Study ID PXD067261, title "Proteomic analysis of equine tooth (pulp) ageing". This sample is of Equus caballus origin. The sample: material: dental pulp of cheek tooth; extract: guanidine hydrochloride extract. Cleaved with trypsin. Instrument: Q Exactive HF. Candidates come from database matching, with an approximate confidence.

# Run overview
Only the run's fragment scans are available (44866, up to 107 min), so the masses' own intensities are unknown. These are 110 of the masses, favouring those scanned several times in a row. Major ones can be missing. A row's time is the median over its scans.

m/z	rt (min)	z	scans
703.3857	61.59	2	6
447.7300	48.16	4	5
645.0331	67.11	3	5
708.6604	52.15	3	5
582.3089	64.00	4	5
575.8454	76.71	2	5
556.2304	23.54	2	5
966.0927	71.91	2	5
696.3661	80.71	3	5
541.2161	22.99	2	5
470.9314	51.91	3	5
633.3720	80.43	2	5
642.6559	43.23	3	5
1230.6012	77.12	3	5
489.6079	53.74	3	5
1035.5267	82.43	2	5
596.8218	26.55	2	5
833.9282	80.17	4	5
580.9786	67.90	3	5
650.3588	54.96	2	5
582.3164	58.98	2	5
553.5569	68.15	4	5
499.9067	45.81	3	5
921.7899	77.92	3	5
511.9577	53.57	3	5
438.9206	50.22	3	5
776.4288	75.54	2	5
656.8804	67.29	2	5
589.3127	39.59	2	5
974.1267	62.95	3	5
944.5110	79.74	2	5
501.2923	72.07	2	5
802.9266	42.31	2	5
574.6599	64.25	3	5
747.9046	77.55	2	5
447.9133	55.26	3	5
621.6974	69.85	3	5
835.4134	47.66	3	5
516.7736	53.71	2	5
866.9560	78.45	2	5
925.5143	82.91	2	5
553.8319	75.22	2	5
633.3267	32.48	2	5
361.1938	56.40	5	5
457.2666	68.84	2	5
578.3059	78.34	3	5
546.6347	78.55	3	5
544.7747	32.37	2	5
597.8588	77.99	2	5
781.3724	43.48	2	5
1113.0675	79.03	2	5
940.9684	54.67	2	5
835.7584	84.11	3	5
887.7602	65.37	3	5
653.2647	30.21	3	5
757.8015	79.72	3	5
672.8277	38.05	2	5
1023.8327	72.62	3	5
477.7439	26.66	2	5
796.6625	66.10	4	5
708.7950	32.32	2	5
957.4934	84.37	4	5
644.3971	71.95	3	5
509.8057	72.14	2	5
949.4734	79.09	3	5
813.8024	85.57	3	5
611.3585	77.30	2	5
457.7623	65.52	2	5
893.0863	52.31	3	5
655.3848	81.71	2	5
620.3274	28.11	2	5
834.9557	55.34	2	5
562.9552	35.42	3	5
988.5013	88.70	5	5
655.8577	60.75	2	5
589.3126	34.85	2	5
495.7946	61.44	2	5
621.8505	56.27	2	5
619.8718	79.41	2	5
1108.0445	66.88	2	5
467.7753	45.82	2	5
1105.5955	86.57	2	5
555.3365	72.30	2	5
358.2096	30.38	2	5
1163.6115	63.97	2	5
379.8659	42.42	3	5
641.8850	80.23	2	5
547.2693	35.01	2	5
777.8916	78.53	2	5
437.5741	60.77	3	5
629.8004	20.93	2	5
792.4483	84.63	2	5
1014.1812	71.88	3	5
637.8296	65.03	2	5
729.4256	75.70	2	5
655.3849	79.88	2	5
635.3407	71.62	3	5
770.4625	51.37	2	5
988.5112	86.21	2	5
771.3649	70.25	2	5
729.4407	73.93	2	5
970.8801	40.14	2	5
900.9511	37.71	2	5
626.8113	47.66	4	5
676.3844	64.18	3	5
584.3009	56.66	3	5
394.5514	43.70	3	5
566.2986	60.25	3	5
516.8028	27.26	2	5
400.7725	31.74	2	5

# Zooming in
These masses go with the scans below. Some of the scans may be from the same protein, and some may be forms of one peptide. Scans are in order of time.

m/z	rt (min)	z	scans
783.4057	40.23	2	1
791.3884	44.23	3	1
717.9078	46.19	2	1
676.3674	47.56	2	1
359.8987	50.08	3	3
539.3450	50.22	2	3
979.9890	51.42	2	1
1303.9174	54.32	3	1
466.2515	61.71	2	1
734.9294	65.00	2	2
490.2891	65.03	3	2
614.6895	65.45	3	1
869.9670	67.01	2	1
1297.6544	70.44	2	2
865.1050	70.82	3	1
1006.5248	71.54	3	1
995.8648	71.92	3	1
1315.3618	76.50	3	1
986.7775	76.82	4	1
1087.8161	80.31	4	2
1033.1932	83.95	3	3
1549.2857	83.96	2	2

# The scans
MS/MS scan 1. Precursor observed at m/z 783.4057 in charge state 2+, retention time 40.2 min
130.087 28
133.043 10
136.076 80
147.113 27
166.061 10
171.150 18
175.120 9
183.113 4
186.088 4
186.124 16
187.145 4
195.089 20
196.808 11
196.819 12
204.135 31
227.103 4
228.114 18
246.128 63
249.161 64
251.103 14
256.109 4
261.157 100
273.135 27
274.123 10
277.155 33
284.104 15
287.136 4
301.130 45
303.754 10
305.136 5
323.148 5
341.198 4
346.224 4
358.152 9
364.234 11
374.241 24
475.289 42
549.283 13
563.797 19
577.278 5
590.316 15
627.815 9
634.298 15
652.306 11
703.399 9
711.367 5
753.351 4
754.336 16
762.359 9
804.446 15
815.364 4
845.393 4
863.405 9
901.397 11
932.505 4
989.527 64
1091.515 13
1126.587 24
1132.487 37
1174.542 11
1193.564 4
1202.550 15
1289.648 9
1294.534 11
Marked peaks:
m/z 147.113: y1+ +K
m/z 204.135: y2+ +G
m/z 261.157: y3+ +G
m/z 374.241: y4+ +L
m/z 475.289: y5+ +T
m/z 590.316: y6+ +D
m/z 703.399: y7+ +L
m/z 804.446: y8+ +T
m/z 932.505: y9+ +Q
m/z 989.527: y10+ +G
m/z 1126.587: y11+ +H
m/z 563.797: y11++
m/z 1289.648: y12+ +Y
m/z 277.155: b2+ +YL
m/z 577.278: b4+ +YH
m/z 634.298: b5+ +G
m/z 762.359: b6+ +Q
m/z 863.405: b7+ +T
m/z 1091.515: b9+ +LD
m/z 130.087: y1-NH3+
m/z 186.124: y2-H2O+
m/z 845.393: b7-H2O+
m/z 249.161: a2+
m/z 549.283: a4+
m/z 186.088: internal GQ
m/z 195.089: internal HG
m/z 273.135: internal YH-CO
m/z 287.136: internal GQT
m/z 301.130: internal YH
m/z 323.148: internal HGQ
m/z 358.152: internal YHG
m/z 136.076: imm. Y
Interpretation: YLYHGQTLDTLGGK
ID confidence: 0.99
From: Transforming growth factor-beta-induced protein ig-h3 (TGFBI, F6UMQ4)

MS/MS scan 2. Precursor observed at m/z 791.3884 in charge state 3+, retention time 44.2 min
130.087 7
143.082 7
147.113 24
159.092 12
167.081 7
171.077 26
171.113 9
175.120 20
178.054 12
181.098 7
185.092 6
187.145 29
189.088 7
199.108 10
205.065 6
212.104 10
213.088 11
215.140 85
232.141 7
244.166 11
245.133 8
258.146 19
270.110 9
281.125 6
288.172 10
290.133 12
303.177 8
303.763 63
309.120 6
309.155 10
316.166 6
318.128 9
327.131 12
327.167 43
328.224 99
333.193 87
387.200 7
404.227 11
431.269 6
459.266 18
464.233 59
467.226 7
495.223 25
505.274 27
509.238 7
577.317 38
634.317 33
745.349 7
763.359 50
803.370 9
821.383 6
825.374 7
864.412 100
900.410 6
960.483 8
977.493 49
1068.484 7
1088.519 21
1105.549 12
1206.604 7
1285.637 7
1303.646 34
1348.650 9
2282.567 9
Marked peaks:
m/z 175.120: y1+ +R
m/z 232.141: y2+ +G
m/z 303.177: y3+ +A
m/z 404.227: y4+ +T
m/z 505.274: y5+ +T
m/z 634.317: y6+ +E
m/z 763.359: y7+ +E
m/z 864.412: y8+ +T
m/z 977.493: y9+ +L
m/z 1105.549: y10+ +Q
m/z 1206.604: y11+ +T
m/z 1303.646: y12+ +P
m/z 258.146: b3+ +SGL
m/z 900.410: b10+
m/z 387.200: y4-NH3+
m/z 745.349: y7-H2O+
m/z 1088.519: y10-NH3+
m/z 1285.637: y12-H2O+
m/z 327.167: b4-H2O+
m/z 825.374: b9-H2O+
m/z 212.104: internal GGP
m/z 270.110: internal PN(+0.98)G
m/z 327.131: internal PN(+0.98)GG
m/z 495.223: internal PN(+0.98)GGPA
Interpretation: SGLSTQPN(+0.98)GGPAPTQLTEETTAGR at M+1
ID confidence: 0.85
From: NADH:ubiquinone oxidoreductase subunit V3 (NDUFV3, A0A3Q2IDS9)

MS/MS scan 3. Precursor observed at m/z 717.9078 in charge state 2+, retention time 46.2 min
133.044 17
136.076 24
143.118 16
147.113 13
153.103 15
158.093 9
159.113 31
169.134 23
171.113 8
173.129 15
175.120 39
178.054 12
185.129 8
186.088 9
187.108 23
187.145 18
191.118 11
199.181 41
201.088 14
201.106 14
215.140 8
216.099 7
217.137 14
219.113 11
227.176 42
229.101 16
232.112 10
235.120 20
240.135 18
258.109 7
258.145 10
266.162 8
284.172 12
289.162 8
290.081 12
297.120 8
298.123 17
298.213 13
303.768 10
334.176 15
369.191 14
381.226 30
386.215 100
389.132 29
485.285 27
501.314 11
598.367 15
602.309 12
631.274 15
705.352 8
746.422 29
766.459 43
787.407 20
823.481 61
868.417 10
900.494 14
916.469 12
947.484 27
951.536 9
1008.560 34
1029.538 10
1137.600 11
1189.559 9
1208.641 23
Marked peaks:
m/z 175.120: y1+ +R
m/z 289.162: y3+ +GG
m/z 386.215: y4+ +P
m/z 485.285: y5+ +V
m/z 598.367: y6+ +L
m/z 766.459: y8+ +PA
m/z 823.481: y9+ +G
m/z 951.536: y10+ +Q
m/z 1008.560: y11+ +G
m/z 1137.600: y12+ +E
m/z 1208.641: y13+ +A
m/z 227.176: b2+ +LL
m/z 298.213: b3+ +A
m/z 158.093: y1-NH3+
m/z 369.191: y4-NH3+
m/z 199.181: a2+
m/z 185.129: internal LA
m/z 186.088: internal GQ
m/z 201.088: internal AE
m/z 258.109: internal AEG
Interpretation: LLAEGQGPALVPGGR
ID confidence: 0.99
From: Iron-sulfur cluster assembly factor IBA57 (IBA57, F7ADX1)

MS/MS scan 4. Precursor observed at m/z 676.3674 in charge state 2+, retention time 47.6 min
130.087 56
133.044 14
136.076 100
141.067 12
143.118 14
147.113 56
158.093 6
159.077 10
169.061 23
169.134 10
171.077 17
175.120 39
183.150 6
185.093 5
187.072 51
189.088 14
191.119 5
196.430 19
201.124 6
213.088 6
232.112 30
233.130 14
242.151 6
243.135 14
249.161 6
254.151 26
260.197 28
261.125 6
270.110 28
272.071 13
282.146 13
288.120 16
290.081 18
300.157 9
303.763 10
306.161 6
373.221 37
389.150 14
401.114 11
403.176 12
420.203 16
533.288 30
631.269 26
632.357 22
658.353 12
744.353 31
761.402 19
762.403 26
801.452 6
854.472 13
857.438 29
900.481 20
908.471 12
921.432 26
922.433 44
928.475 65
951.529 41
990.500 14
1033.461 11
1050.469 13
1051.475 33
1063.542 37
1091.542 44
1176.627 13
Marked peaks:
m/z 175.120: y1+ +R
m/z 373.221: y3+ +PT
m/z 658.353: y6+ +GID
m/z 854.472: y8+ +PV
m/z 951.529: y9+ +P
m/z 187.072: b2+ +GE
m/z 288.120: b3+ +T
m/z 158.093: y1-NH3+
m/z 169.061: b2-H2O+
m/z 270.110: b3-H2O+
m/z 159.077: a2+
Interpretation: GETLPPVGIDPTR
ID confidence: 0.99
From: BAAT/Acyl-CoA thioester hydrolase C-terminal domain-containing protein (A0A3Q2HLK6)
Likely also present: EGIEC(+57.02)EVINMR/2 at m/z 675.32, with b3+ 300.157, y2+ 306.161, y3+ 420.203, y4+ 533.288, y5+ 632.357, y6+ 761.402, y7+ 921.432, y8+ 1050.469

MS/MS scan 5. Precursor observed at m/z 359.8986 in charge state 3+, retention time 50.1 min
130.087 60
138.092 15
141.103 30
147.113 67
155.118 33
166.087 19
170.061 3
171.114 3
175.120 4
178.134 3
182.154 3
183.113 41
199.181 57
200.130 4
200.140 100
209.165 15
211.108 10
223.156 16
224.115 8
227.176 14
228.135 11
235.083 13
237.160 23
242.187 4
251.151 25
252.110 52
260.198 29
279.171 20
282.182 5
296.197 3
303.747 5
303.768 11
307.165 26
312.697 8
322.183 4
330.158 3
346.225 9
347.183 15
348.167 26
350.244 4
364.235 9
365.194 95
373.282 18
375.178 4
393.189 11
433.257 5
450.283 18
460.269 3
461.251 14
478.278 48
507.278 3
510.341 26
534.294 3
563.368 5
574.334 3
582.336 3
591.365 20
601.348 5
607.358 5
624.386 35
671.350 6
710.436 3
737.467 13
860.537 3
Marked peaks:
m/z 147.113: y1+ +K
m/z 260.198: y2+ +I
m/z 373.282: y3+ +I
m/z 510.341: y4+ +H
m/z 624.386: y5+ +N
m/z 312.697: y5++
m/z 737.467: y6+ +L
m/z 228.135: b2+ +NL
m/z 130.087: y1-NH3+
m/z 242.187: y2-H2O+
m/z 607.358: y5-NH3+
m/z 211.108: b2-NH3+
m/z 200.140: a2+
m/z 364.235: internal HII
m/z 365.194: internal LNH
m/z 478.278: internal LLNH
Interpretation: NLLLNHIIK
ID confidence: 0.99
From: Transforming growth factor-beta-induced protein ig-h3 (TGFBI, F6UMQ4)

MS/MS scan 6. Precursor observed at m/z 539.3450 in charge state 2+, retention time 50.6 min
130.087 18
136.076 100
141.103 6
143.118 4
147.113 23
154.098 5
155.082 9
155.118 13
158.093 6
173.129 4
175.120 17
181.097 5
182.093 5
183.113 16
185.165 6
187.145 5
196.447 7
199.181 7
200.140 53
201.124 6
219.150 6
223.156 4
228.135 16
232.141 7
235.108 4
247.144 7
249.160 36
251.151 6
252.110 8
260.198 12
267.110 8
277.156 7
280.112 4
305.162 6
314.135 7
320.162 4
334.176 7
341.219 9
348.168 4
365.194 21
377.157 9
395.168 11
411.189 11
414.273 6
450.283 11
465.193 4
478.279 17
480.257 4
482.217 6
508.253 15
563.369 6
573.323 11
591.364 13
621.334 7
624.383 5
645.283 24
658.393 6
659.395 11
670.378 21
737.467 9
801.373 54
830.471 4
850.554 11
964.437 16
Same neutral mass as scan 5, at another charge and at about the same time. The peaks in common include that scan's b2+, y1+, y2+, y5+ and y6+.
Marked peaks:
m/z 147.113: y1+ +K
m/z 260.198: y2+ +I
m/z 624.383: y5+ +NHI
m/z 737.467: y6+ +L
m/z 850.554: y7+ +L
m/z 228.135: b2+ +NL
m/z 341.219: b3+ +L
m/z 130.087: y1-NH3+
m/z 200.140: a2+
Interpretation: NLLLNHIIK
ID confidence: 0.99
From: Transforming growth factor-beta-induced protein ig-h3 (TGFBI, F6UMQ4)
Likely also present: LYGVYC(+57.02)FR/2 at m/z 539.27, with y1+ 175.120, b2+ 277.156, b3+ 334.176, y3+ 482.217, y4+ 645.283, y6+ 801.373, y7+ 964.437

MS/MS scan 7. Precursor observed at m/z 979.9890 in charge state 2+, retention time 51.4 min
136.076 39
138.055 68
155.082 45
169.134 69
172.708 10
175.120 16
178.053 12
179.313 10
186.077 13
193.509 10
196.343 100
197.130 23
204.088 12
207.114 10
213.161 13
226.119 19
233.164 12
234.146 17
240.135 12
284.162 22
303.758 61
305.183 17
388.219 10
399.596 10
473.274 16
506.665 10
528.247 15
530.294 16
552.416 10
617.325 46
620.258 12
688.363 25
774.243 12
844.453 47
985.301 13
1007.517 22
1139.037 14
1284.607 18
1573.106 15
Marked peaks:
m/z 234.146: y2+ +SK
m/z 305.183: y3+ +A
m/z 473.274: y5+ +PA
m/z 530.294: y6+ +G
m/z 617.325: y7+ +S
m/z 688.363: y8+ +A
m/z 844.453: y10+ +GV
m/z 1007.517: y11+ +Y
m/z 155.082: b2-H2O+
m/z 226.119: b3-H2O+
m/z 240.135: internal PAA
m/z 284.162: internal PVS
m/z 136.076: imm. Y
Interpretation: ATAPVSFNYYGVASGPAASK at M+1
ID confidence: 0.90
From: BRO1 domain-containing protein BROX (BROX, A0A9L0SFA9)

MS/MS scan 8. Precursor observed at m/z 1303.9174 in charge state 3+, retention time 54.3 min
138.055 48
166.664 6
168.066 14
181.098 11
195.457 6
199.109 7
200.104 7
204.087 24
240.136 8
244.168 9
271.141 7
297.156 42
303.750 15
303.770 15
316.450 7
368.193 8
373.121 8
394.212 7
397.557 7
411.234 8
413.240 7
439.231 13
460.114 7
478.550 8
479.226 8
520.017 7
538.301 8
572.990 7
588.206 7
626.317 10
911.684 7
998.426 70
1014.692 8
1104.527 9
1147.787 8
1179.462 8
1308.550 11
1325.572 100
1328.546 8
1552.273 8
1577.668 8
Marked peaks:
m/z 626.317: y5+
m/z 998.426: y8+ +PC(+57.02)D
m/z 1325.572: y11+ +PTE
m/z 413.240: b4+
m/z 1308.550: y11-NH3+
m/z 271.141: internal AQA
m/z 297.156: internal PAQ
m/z 368.193: internal PAQA
m/z 439.231: internal PAQAA
m/z 538.301: internal PAQAAV
m/z 588.206: internal PC(+57.02)DNT
Interpretation: GEIIEDSATQLGDQDDTQEPAQAAVPTEPC(+57.02)DNTTYK at M+2
ID confidence: 0.25
Other possibilities: GEIIEDSATQLGDQDDTQEPAQ(+0.98)AAVPTEPC(+57.02)DNTTYK at M+1 - 0.10; GEIIEDSATQLGDQDDTQ(+0.98)EPAQAAVPTEPC(+57.02)DNTTYK at M+1 - 0.10; GEIIEDSATQ(+0.98)LGDQDDTQEPAQAAVPTEPC(+57.02)DNTTYK at M+1 - 0.10
A deamidated peptide is hard to tell from a heavier isotope of the unmodified one.
From: NADH:ubiquinone oxidoreductase subunit V3 (NDUFV3, A0A3Q2IDS9), if the peptide is right

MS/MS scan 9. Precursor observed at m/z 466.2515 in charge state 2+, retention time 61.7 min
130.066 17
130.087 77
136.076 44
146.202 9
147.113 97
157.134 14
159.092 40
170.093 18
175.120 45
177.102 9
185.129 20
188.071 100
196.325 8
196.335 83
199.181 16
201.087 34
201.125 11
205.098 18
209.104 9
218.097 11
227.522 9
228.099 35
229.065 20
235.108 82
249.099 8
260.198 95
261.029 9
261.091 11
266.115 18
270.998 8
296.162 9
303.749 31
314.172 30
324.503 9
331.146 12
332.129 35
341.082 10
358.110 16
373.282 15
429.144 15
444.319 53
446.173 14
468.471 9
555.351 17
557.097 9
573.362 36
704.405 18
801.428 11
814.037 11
Marked peaks:
m/z 147.113: y1+ +K
m/z 260.198: y2+ +L
m/z 373.282: y3+ +L
m/z 444.319: y4+ +A
m/z 573.362: y5+ +E
m/z 704.405: y6+ +M
m/z 228.099: b2+ +(+42.01)-AN
m/z 130.087: y1-NH3+
m/z 555.351: y5-H2O+
m/z 331.146: a3+
m/z 296.162: internal EAL-H2O
m/z 314.172: internal EAL
m/z 332.129: internal MEA
m/z 446.173: internal NMEA
Interpretation: (+42.01)-ANMEALLK
ID confidence: 0.99
From: protein-ribulosamine 3-kinase (FN3KRP, F7BHX5)

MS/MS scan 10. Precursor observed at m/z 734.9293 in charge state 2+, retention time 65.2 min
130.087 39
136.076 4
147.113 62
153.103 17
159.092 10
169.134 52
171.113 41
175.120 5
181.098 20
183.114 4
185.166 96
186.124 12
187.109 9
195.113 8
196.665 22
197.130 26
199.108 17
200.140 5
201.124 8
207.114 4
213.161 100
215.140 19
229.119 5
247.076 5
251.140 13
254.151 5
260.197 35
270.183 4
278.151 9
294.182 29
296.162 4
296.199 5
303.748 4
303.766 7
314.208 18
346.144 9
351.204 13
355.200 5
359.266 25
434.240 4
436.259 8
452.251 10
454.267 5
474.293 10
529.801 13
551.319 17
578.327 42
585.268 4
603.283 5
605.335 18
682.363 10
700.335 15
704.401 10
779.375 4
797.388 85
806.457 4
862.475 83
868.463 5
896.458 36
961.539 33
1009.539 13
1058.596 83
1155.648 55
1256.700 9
Marked peaks:
m/z 147.113: y1+ +K
m/z 260.197: y2+ +L
m/z 359.266: y3+ +V
m/z 474.293: y4+ +D
m/z 605.335: y5+ +M
m/z 704.401: y6+ +V
m/z 862.475: y8+ +GT
m/z 961.539: y9+ +V
m/z 1058.596: y10+ +P
m/z 529.801: y10++
m/z 1155.648: y11+ +P
m/z 578.327: y11++
m/z 1256.700: y12+ +T
m/z 213.161: b2+ +VL
m/z 314.208: b3+ +T
m/z 130.087: y1-NH3+
m/z 296.199: b3-H2O+
m/z 185.166: a2+
m/z 169.134: internal PV-CO
m/z 171.113: internal TP-CO
m/z 181.098: internal TP-H2O
m/z 183.114: internal TV-H2O
m/z 195.113: internal PP
m/z 197.130: internal PV
m/z 199.108: internal TP
m/z 201.124: internal TV
m/z 215.140: internal LT
m/z 247.076: internal MD
m/z 254.151: internal PVG
m/z 278.151: internal TPP-H2O
m/z 294.182: internal PPV
m/z 296.162: internal TPP
m/z 346.144: internal VMD
m/z 351.204: internal PPVG
m/z 355.200: internal PVGT
m/z 452.251: internal PPVGT
m/z 454.267: internal PVGTV
m/z 551.319: internal PPVGTV
Interpretation: VLTPPVGTVMDVLK
ID confidence: 0.99
From: Transforming growth factor-beta-induced protein ig-h3 (TGFBI, F6UMQ4)

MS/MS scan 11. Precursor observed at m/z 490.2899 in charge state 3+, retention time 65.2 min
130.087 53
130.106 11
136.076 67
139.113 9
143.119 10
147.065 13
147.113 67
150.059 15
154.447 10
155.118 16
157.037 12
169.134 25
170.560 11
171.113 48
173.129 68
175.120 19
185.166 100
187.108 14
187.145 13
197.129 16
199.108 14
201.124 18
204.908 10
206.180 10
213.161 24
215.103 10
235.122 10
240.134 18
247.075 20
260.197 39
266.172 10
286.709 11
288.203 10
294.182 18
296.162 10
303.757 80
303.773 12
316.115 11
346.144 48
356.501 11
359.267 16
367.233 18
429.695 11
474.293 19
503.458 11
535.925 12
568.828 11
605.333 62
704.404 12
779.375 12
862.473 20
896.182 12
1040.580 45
The same neutral mass as scan 10, at another charge and at about the same time. Recurring here: scan 10's b2+, y1+, y2+, y3+, y4+, y5+, y6+ and y8+.
Marked peaks:
m/z 147.113: y1+ +K
m/z 260.197: y2+ +L
m/z 359.267: y3+ +V
m/z 474.293: y4+ +D
m/z 605.333: y5+ +M
m/z 704.404: y6+ +V
m/z 862.473: y8+ +GT
m/z 213.161: b2+ +VL
m/z 130.087: y1-NH3+
m/z 1040.580: y10-H2O+
m/z 185.166: a2+
m/z 294.182: internal PPV
m/z 296.162: internal TPP
m/z 346.144: internal VMD
Interpretation: VLTPPVGTVMDVLK
ID confidence: 0.99
From: Transforming growth factor-beta-induced protein ig-h3 (TGFBI, F6UMQ4)

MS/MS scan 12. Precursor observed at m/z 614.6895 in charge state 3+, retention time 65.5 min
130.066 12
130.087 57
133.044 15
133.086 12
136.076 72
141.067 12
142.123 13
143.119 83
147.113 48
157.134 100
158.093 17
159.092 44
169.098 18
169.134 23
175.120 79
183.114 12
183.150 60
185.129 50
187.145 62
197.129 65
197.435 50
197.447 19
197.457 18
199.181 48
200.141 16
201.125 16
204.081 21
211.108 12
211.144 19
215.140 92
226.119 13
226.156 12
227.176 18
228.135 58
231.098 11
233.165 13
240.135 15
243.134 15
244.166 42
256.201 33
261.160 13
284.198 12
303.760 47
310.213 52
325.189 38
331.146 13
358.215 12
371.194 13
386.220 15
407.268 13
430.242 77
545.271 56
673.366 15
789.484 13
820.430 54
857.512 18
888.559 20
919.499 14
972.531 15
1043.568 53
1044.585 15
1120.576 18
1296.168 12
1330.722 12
Marked peaks:
m/z 175.120: y1+ +R
m/z 430.242: y4+ +GTP
m/z 545.271: y5+ +D
m/z 673.366: y6+ +K
m/z 820.430: y7+ +F
m/z 919.499: y8+ +V
m/z 1120.576: y10+ +NS
m/z 1330.722: y12+ +PL
m/z 215.140: b2+ +LT
m/z 158.093: y1-NH3+
m/z 197.129: b2-H2O+
m/z 310.213: b3-H2O+
m/z 187.145: a2+
m/z 325.189: internal PLN
Interpretation: LTLLAPLNSVFKDGTPR
ID confidence: 0.99
From: Transforming growth factor-beta-induced protein ig-h3 (TGFBI, F6UMQ4)

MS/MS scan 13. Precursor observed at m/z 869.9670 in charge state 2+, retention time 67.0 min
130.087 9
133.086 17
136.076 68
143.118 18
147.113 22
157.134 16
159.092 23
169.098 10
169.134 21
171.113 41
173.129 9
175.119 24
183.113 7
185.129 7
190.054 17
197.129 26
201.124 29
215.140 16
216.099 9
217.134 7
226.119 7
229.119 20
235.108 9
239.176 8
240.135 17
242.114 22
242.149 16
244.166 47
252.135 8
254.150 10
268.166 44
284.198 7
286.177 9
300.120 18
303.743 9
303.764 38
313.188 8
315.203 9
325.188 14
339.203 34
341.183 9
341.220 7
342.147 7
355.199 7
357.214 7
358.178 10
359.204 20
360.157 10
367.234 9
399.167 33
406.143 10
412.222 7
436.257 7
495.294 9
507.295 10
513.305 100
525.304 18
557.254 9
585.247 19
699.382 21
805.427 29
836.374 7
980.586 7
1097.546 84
Marked peaks:
m/z 147.113: y1+ +K
m/z 244.166: y2+ +P
m/z 315.203: y3+ +A
m/z 513.305: y5+ +PT
m/z 699.382: y6+ +W
m/z 1097.546: y9+ +PDW
m/z 171.113: b2+ +VA
m/z 284.198: b3+ +L
m/z 130.087: y1-NH3+
m/z 495.294: y5-H2O+
m/z 367.234: b4-H2O+
m/z 525.304: b6-H2O+
m/z 143.118: a2+
m/z 268.166: internal ALT-H2O
m/z 286.177: internal ALT
m/z 355.199: internal ASVP
m/z 357.214: internal ALTA
m/z 399.167: internal PDW
m/z 585.247: internal PDWW
m/z 159.092: imm. W
Interpretation: VALTASVPDWWPTAPK
ID confidence: 0.99
From: Iron-sulfur cluster assembly factor IBA57 (IBA57, F7ADX1)

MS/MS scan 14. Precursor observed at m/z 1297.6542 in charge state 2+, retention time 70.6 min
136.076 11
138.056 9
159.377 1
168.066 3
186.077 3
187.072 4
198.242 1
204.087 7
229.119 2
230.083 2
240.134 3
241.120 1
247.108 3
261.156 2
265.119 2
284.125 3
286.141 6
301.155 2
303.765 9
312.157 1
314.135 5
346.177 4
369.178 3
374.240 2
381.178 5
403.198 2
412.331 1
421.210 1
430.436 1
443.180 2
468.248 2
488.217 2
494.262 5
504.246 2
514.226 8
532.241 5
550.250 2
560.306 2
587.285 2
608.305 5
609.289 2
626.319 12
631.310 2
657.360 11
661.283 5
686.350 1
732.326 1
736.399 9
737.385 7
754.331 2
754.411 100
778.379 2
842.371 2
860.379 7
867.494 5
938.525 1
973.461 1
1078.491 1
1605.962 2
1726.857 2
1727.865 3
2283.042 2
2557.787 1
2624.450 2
Marked peaks:
m/z 261.156: y2+ +NK
m/z 374.240: y3+ +L
m/z 560.306: y5+ +GE
m/z 657.360: y6+ +P
m/z 754.411: y7+ +P
m/z 867.494: y8+ +L
m/z 938.525: y9+ +A
m/z 1726.857: y16+
m/z 187.072: b2+ +EG
m/z 286.141: b3+ +V
m/z 550.250: b5+ +YT
m/z 736.399: y7-H2O+
m/z 737.385: y7-NH3+
m/z 532.241: b5-H2O+
m/z 631.310: b6-H2O+
m/z 778.379: b7-H2O+
m/z 247.108: internal YT-H2O
m/z 265.119: internal YT
m/z 284.125: internal PGE
m/z 314.135: internal PTD
m/z 381.178: internal PPGE
m/z 421.210: internal GVYT
m/z 443.180: internal PTDE
m/z 494.262: internal PPGEL
m/z 608.305: internal PPGELN
m/z 661.283: internal PTDEAF
m/z 136.076: imm. Y
m/z 1727.865: y16+ 13C
Interpretation: EGVYTVFAPTDEAFQALPPGELNK at M+1
ID confidence: 0.90
From: Transforming growth factor-beta-induced protein ig-h3 (TGFBI, F6UMQ4)

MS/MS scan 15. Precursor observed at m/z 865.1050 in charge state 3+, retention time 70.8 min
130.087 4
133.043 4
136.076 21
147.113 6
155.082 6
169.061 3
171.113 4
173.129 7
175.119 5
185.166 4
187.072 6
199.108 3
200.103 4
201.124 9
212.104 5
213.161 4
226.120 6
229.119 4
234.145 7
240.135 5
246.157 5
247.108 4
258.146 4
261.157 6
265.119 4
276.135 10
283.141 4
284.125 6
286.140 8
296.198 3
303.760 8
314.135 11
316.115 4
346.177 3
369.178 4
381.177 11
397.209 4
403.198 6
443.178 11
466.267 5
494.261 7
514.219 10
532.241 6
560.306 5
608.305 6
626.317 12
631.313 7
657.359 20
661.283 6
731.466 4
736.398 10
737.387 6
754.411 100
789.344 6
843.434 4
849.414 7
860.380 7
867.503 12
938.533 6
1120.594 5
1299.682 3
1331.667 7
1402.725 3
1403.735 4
Marked peaks:
m/z 147.113: y1+ +K
m/z 261.157: y2+ +N
m/z 560.306: y5+ +GEL
m/z 657.359: y6+ +P
m/z 754.411: y7+ +P
m/z 867.503: y8+ +L
m/z 938.533: y9+ +A
m/z 187.072: b2+ +EG
m/z 286.140: b3+ +V
m/z 130.087: y1-NH3+
m/z 736.398: y7-H2O+
m/z 737.387: y7-NH3+
m/z 169.061: b2-H2O+
m/z 532.241: b5-H2O+
m/z 631.313: b6-H2O+
m/z 849.414: b8-H2O+
m/z 258.146: a3+
m/z 155.082: internal PG
m/z 171.113: internal PT-CO
m/z 173.129: internal TV-CO
m/z 199.108: internal PT
m/z 200.103: internal QA
m/z 201.124: internal TV
m/z 247.108: internal YT-H2O
m/z 265.119: internal YT
m/z 276.135: internal FQ
m/z 284.125: internal PGE
m/z 314.135: internal PTD
m/z 316.115: internal DEA
m/z 381.177: internal PPGE
m/z 397.209: internal PGEL
m/z 443.178: internal PTDE
m/z 494.261: internal PPGEL
m/z 514.219: internal PTDEA
m/z 608.305: internal PPGELN
m/z 661.283: internal PTDEAF
m/z 136.076: imm. Y
Interpretation: EGVYTVFAPTDEAFQALPPGELNK
ID confidence: 0.90
From: Transforming growth factor-beta-induced protein ig-h3 (TGFBI, F6UMQ4)

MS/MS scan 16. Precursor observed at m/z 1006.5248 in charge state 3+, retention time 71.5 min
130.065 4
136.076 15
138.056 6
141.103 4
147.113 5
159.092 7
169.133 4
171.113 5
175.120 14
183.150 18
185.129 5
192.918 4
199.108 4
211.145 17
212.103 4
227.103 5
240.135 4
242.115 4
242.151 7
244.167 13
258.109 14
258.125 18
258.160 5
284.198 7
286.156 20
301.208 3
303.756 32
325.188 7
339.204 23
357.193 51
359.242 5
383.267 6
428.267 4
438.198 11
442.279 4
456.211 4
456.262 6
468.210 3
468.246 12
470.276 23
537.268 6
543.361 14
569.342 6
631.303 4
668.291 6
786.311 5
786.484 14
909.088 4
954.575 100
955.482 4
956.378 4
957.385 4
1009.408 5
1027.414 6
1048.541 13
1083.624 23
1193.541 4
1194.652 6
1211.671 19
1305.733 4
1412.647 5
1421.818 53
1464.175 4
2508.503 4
Marked peaks:
m/z 175.120: y1+ +R
m/z 359.242: y3+ +LA
m/z 543.361: y5+ +AI
m/z 786.484: y8+ +GSV
m/z 954.575: y10+ +PA
m/z 1083.624: y11+ +E
m/z 1211.671: y12+ +Q
m/z 1421.818: y14+ +PL
m/z 286.156: b2+ +VW
m/z 357.193: b3+ +A
m/z 456.262: b4+ +V
m/z 569.342: b5+ +L
m/z 1194.652: y12-NH3+
m/z 258.160: a2+
m/z 428.267: a4+
m/z 171.113: internal AV
m/z 183.150: internal LP-CO
m/z 185.129: internal AI
m/z 199.108: internal PE-CO
m/z 211.145: internal LP
m/z 227.103: internal PE
m/z 240.135: internal AAP
m/z 242.115: internal PGS
m/z 242.151: internal LQ
m/z 258.109: internal QE
m/z 258.125: internal WA
m/z 284.198: internal AVL
m/z 339.204: internal PLQ
m/z 468.210: internal PGSPE
m/z 468.246: internal PLQE
m/z 470.276: internal WAVL
m/z 159.092: imm. W
Interpretation: VWAVLPGSPEEAC(+57.02)GAAPLQEPAGSVAILAR at M+1
ID confidence: 0.90
From: Iron-sulfur cluster assembly factor IBA57 (IBA57, F7ADX1)

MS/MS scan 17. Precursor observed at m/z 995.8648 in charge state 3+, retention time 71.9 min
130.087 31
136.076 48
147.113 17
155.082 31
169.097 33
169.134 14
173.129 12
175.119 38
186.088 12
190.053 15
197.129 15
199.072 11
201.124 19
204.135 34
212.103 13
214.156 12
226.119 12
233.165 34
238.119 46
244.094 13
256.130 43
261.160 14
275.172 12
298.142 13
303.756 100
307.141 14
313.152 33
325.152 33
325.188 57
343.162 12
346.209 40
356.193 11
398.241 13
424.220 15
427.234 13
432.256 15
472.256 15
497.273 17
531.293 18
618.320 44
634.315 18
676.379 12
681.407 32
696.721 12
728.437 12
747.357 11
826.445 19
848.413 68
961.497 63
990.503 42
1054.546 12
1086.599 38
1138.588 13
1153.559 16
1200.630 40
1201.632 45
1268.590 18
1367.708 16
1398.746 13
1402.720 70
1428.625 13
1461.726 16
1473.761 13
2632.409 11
Marked peaks:
m/z 147.113: y1+ +K
m/z 204.135: y2+ +G
m/z 275.172: y3+ +A
m/z 346.209: y4+ +A
m/z 531.293: y6+ +GQ
m/z 618.320: y7+ +S
m/z 747.357: y8+ +E
m/z 848.413: y9+ +T
m/z 961.497: y10+ +L
m/z 1402.720: y15+
m/z 1473.761: y16+ +A
m/z 1200.630: y26++
m/z 261.160: b2+ +LF
m/z 1086.599: b10+
m/z 1398.746: b14+
m/z 130.087: y1-NH3+
m/z 233.165: a2+
m/z 226.119: internal APG
m/z 238.119: internal PAS-H2O
m/z 256.130: internal PAS
m/z 313.152: internal PASG
m/z 325.188: internal PVQ
m/z 343.162: internal PGTS
m/z 472.256: internal FPVQ
m/z 497.273: internal PASGIA
Interpretation: LFPVQFSGPLPASGIAPGTSVLTESGQAAGK at M+1
ID confidence: 0.99
From: Iron-sulfur cluster assembly factor IBA57 (IBA57, F7ADX1)

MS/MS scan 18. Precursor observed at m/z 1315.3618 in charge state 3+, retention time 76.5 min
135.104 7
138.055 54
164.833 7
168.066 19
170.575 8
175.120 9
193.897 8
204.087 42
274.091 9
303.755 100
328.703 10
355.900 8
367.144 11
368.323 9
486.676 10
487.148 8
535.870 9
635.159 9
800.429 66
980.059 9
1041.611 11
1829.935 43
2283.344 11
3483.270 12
Marked peaks:
m/z 175.120: y1+ +R
m/z 800.429: y7+
m/z 1041.611: y9+ +KI
m/z 1829.935: y16+
Interpretation: AAVAASGLNTLLEGDGQFTLLAPTNEAFEKIPAETLNR at M+1
ID confidence: 0.55
From: Transforming growth factor-beta-induced protein ig-h3 (TGFBI, F6UMQ4), if the peptide is right

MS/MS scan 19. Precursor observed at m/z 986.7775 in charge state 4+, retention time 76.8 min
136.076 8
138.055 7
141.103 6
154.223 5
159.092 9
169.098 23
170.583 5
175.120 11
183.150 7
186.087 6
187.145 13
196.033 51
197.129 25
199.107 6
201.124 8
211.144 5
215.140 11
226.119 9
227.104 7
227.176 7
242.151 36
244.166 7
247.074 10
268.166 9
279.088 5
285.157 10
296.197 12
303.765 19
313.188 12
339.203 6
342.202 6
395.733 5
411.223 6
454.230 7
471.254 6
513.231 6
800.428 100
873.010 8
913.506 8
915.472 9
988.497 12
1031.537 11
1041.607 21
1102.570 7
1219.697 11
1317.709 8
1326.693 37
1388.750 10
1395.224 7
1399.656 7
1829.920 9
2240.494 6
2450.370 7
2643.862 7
Marked peaks:
m/z 175.120: y1+ +R
m/z 800.428: y7+
m/z 913.506: y8+ +I
m/z 1041.607: y9+ +K
m/z 1317.709: y11+ +FE
m/z 1388.750: y12+ +A
m/z 1829.920: y16+
m/z 915.472: y16++
m/z 242.151: b3+ +AAV
m/z 313.188: b4+ +A
m/z 471.254: b6+ +AS
m/z 285.157: internal GLN
m/z 411.223: internal IPAE
m/z 513.231: internal PTNEA
Interpretation: AAVAASGLNTLLEGDGQFTLLAPTNEAFEKIPAETLNR at M+1
ID confidence: 0.80
Other possibilities: AAVAASGLN(+0.98)TLLEGDGQFTLLAPTNEAFEKIPAETLNR - 0.05
A deamidated peptide is hard to tell from a heavier isotope of the unmodified one.
From: Transforming growth factor-beta-induced protein ig-h3 (TGFBI, F6UMQ4)

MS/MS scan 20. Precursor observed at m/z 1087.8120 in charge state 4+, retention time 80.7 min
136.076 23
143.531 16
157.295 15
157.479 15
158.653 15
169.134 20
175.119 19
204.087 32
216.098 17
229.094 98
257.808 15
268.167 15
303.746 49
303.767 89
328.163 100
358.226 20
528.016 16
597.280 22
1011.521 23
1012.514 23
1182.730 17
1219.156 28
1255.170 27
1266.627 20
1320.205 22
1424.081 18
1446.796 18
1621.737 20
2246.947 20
Marked peaks:
m/z 175.119: y1+ +R
m/z 1255.170: y23++
m/z 229.094: b2+ +NN
m/z 328.163: b3+ +V
m/z 1011.521: b9+
m/z 268.167: internal PVA
m/z 136.076: imm. Y
Interpretation: NNVVNVNKEPVAEADIMATN(+0.98)GVVYAINTVLQPPANRPQER at M+2
ID confidence: 0.20
Other possibilities: NNVVNVN(+0.98)KEPVAEADIMATNGVVYAINTVLQPPANRPQER at M+2 - 0.15; NNVVN(+0.98)VNKEPVAEADIMATNGVVYAINTVLQPPANRPQER at M+2 - 0.10
From: Transforming growth factor-beta-induced protein ig-h3 (TGFBI, F6UMQ4), if the peptide is right

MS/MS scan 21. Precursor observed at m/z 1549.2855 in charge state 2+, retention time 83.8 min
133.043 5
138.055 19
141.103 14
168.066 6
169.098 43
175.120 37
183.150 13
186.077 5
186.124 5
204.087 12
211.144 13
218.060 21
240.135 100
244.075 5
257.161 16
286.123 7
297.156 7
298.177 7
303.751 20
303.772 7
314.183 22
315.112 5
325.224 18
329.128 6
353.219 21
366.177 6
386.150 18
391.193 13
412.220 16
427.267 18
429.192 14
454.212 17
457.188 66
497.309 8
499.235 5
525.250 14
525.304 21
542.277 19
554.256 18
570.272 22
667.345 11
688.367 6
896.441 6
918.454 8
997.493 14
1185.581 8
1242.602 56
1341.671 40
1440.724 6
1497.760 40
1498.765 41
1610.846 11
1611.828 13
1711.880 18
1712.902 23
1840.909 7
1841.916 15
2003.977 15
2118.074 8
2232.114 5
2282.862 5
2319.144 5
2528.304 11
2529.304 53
Marked peaks:
m/z 175.120: y1+ +R
m/z 391.193: y3+ +TD
m/z 554.256: y4+ +Y
m/z 667.345: y5+ +L
m/z 896.441: y7+ +TQ
m/z 997.493: y8+ +T
m/z 1185.581: y10+ +ST
m/z 1242.602: y11+ +G
m/z 1341.671: y12+ +V
m/z 1440.724: y13+ +V
m/z 1497.760: y14+ +G
m/z 1610.846: y15+ +L
m/z 1711.880: y16+ +T
m/z 1840.909: y17+ +E
m/z 2003.977: y18+ +Y
m/z 2528.304: y23+
m/z 218.060: b2+ +GC(+57.02)
m/z 315.112: b3+ +P
m/z 386.150: b4+ +A
m/z 457.188: b5+ +A
m/z 570.272: b6+ +L
m/z 429.192: a5+
m/z 542.277: a6+
m/z 240.135: internal PAA
m/z 298.177: internal PLS
m/z 329.128: internal C(+57.02)PA
m/z 353.219: internal PAAL
m/z 412.220: internal PLSN
m/z 525.304: internal PLSNL
m/z 688.367: internal PLSNLY
m/z 133.043: imm. C(cam)
m/z 1498.765: y14+ 13C
m/z 1841.916: y17+ 13C
Interpretation: GC(+57.02)PAALPLSNLYETLGVVGSTTTQLYTDR
ID confidence: 0.99
From: Transforming growth factor-beta-induced protein ig-h3 (TGFBI, F6UMQ4)

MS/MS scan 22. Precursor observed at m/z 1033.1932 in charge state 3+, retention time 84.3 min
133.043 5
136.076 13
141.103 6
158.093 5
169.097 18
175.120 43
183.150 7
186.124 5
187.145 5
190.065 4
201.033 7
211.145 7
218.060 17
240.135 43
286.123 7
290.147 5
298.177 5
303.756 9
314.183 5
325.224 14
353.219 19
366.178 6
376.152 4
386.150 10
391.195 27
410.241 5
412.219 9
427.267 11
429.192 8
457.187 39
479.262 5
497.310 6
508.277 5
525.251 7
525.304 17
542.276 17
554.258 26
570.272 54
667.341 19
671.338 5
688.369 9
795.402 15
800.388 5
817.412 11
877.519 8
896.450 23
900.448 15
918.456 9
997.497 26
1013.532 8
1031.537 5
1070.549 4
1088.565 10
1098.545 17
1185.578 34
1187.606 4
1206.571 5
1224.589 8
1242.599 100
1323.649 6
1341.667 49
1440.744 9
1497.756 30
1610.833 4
The same neutral mass as scan 21, at another charge and at about the same time. Recurring here: scan 21's y7+, y8+, y10+, y11+, y12+, y13+, y14+ and y15+.
Marked peaks:
m/z 175.120: y1+ +R
m/z 290.147: y2+ +D
m/z 391.195: y3+ +T
m/z 554.258: y4+ +Y
m/z 667.341: y5+ +L
m/z 795.402: y6+ +Q
m/z 896.450: y7+ +T
m/z 997.497: y8+ +T
m/z 1098.545: y9+ +T
m/z 1185.578: y10+ +S
m/z 1242.599: y11+ +G
m/z 1341.667: y12+ +V
m/z 671.338: y12++
m/z 1440.744: y13+ +V
m/z 1497.756: y14+ +G
m/z 1610.833: y15+ +L
m/z 218.060: b2+ +GC(+57.02)
m/z 386.150: b4+ +PA
m/z 457.187: b5+ +A
m/z 570.272: b6+ +L
m/z 158.093: y1-NH3+
m/z 1224.589: y11-H2O+
m/z 1323.649: y12-H2O+
m/z 190.065: a2+
m/z 429.192: a5+
m/z 542.276: a6+
m/z 141.103: internal PA-CO
m/z 169.097: internal PA
m/z 183.150: internal LP-CO
m/z 211.145: internal LP
m/z 240.135: internal PAA
m/z 298.177: internal PLS
m/z 353.219: internal PAAL
m/z 412.219: internal PLSN
m/z 525.304: internal PLSNL
m/z 688.369: internal PLSNLY
m/z 133.043: imm. C(cam)
m/z 136.076: imm. Y
Interpretation: GC(+57.02)PAALPLSNLYETLGVVGSTTTQLYTDR
ID confidence: 0.99
From: Transforming growth factor-beta-induced protein ig-h3 (TGFBI, F6UMQ4)

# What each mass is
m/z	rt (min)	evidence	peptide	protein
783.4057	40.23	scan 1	YLYHGQTLDTLGGK	TGFBI
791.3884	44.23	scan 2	SGLSTQPN(+0.98)GGPAPTQLTEETTAGR at M+1	NDUFV3
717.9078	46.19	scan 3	LLAEGQGPALVPGGR	IBA57
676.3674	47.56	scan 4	GETLPPVGIDPTR	BAAT/Acyl-CoA thioester hydrolase C-terminal domain-containing protein (A0A3Q2HLK6)
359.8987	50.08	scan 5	NLLLNHIIK	TGFBI
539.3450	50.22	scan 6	NLLLNHIIK	TGFBI
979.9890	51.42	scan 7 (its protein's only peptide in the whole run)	ATAPVSFNYYGVASGPAASK at M+1	BROX (rests on one peptide)
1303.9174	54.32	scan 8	GEIIEDSATQLGDQDDTQEPAQAAVPTEPC(+57.02)DNTTYK at M+2 (only a guess)	NDUFV3, if the peptide is right
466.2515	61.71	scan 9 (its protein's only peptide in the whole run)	(+42.01)-ANMEALLK	FN3KRP (rests on one peptide)
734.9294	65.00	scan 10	VLTPPVGTVMDVLK	TGFBI
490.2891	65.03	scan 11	VLTPPVGTVMDVLK	TGFBI
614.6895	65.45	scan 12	LTLLAPLNSVFKDGTPR	TGFBI
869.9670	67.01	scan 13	VALTASVPDWWPTAPK	IBA57
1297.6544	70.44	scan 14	EGVYTVFAPTDEAFQALPPGELNK at M+1	TGFBI
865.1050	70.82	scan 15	EGVYTVFAPTDEAFQALPPGELNK	TGFBI
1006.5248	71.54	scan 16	VWAVLPGSPEEAC(+57.02)GAAPLQEPAGSVAILAR at M+1	IBA57
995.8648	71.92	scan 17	LFPVQFSGPLPASGIAPGTSVLTESGQAAGK at M+1	IBA57
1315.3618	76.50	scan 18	AAVAASGLNTLLEGDGQFTLLAPTNEAFEKIPAETLNR at M+1 (uncertain)	TGFBI, if the peptide is right
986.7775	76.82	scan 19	AAVAASGLNTLLEGDGQFTLLAPTNEAFEKIPAETLNR at M+1 (uncertain)	TGFBI
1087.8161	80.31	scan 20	NNVVNVNKEPVAEADIMATN(+0.98)GVVYAINTVLQPPANRPQER at M+2 (only a guess)	TGFBI, if the peptide is right
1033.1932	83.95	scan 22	GC(+57.02)PAALPLSNLYETLGVVGSTTTQLYTDR	TGFBI
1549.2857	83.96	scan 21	GC(+57.02)PAALPLSNLYETLGVVGSTTTQLYTDR	TGFBI

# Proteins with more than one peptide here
- Scans 1, 5, 6, 10, 11, 12, 14, 15, 19, 21 and 22: 7 peptides of Transforming growth factor-beta-induced protein ig-h3 (TGFBI, F6UMQ4). These scans cover residues 96-124, 258-295, 410-426, 433-441, 448-461, 497-510 and 534-557 of its 734 residues. Scans 18 and 20 may belong here too.
- Scans 3, 13, 16 and 17: 4 peptides of Iron-sulfur cluster assembly factor IBA57 (IBA57, F7ADX1). These scans cover residues 200-229, 240-254, 321-351 and 383-398 of its 398 residues.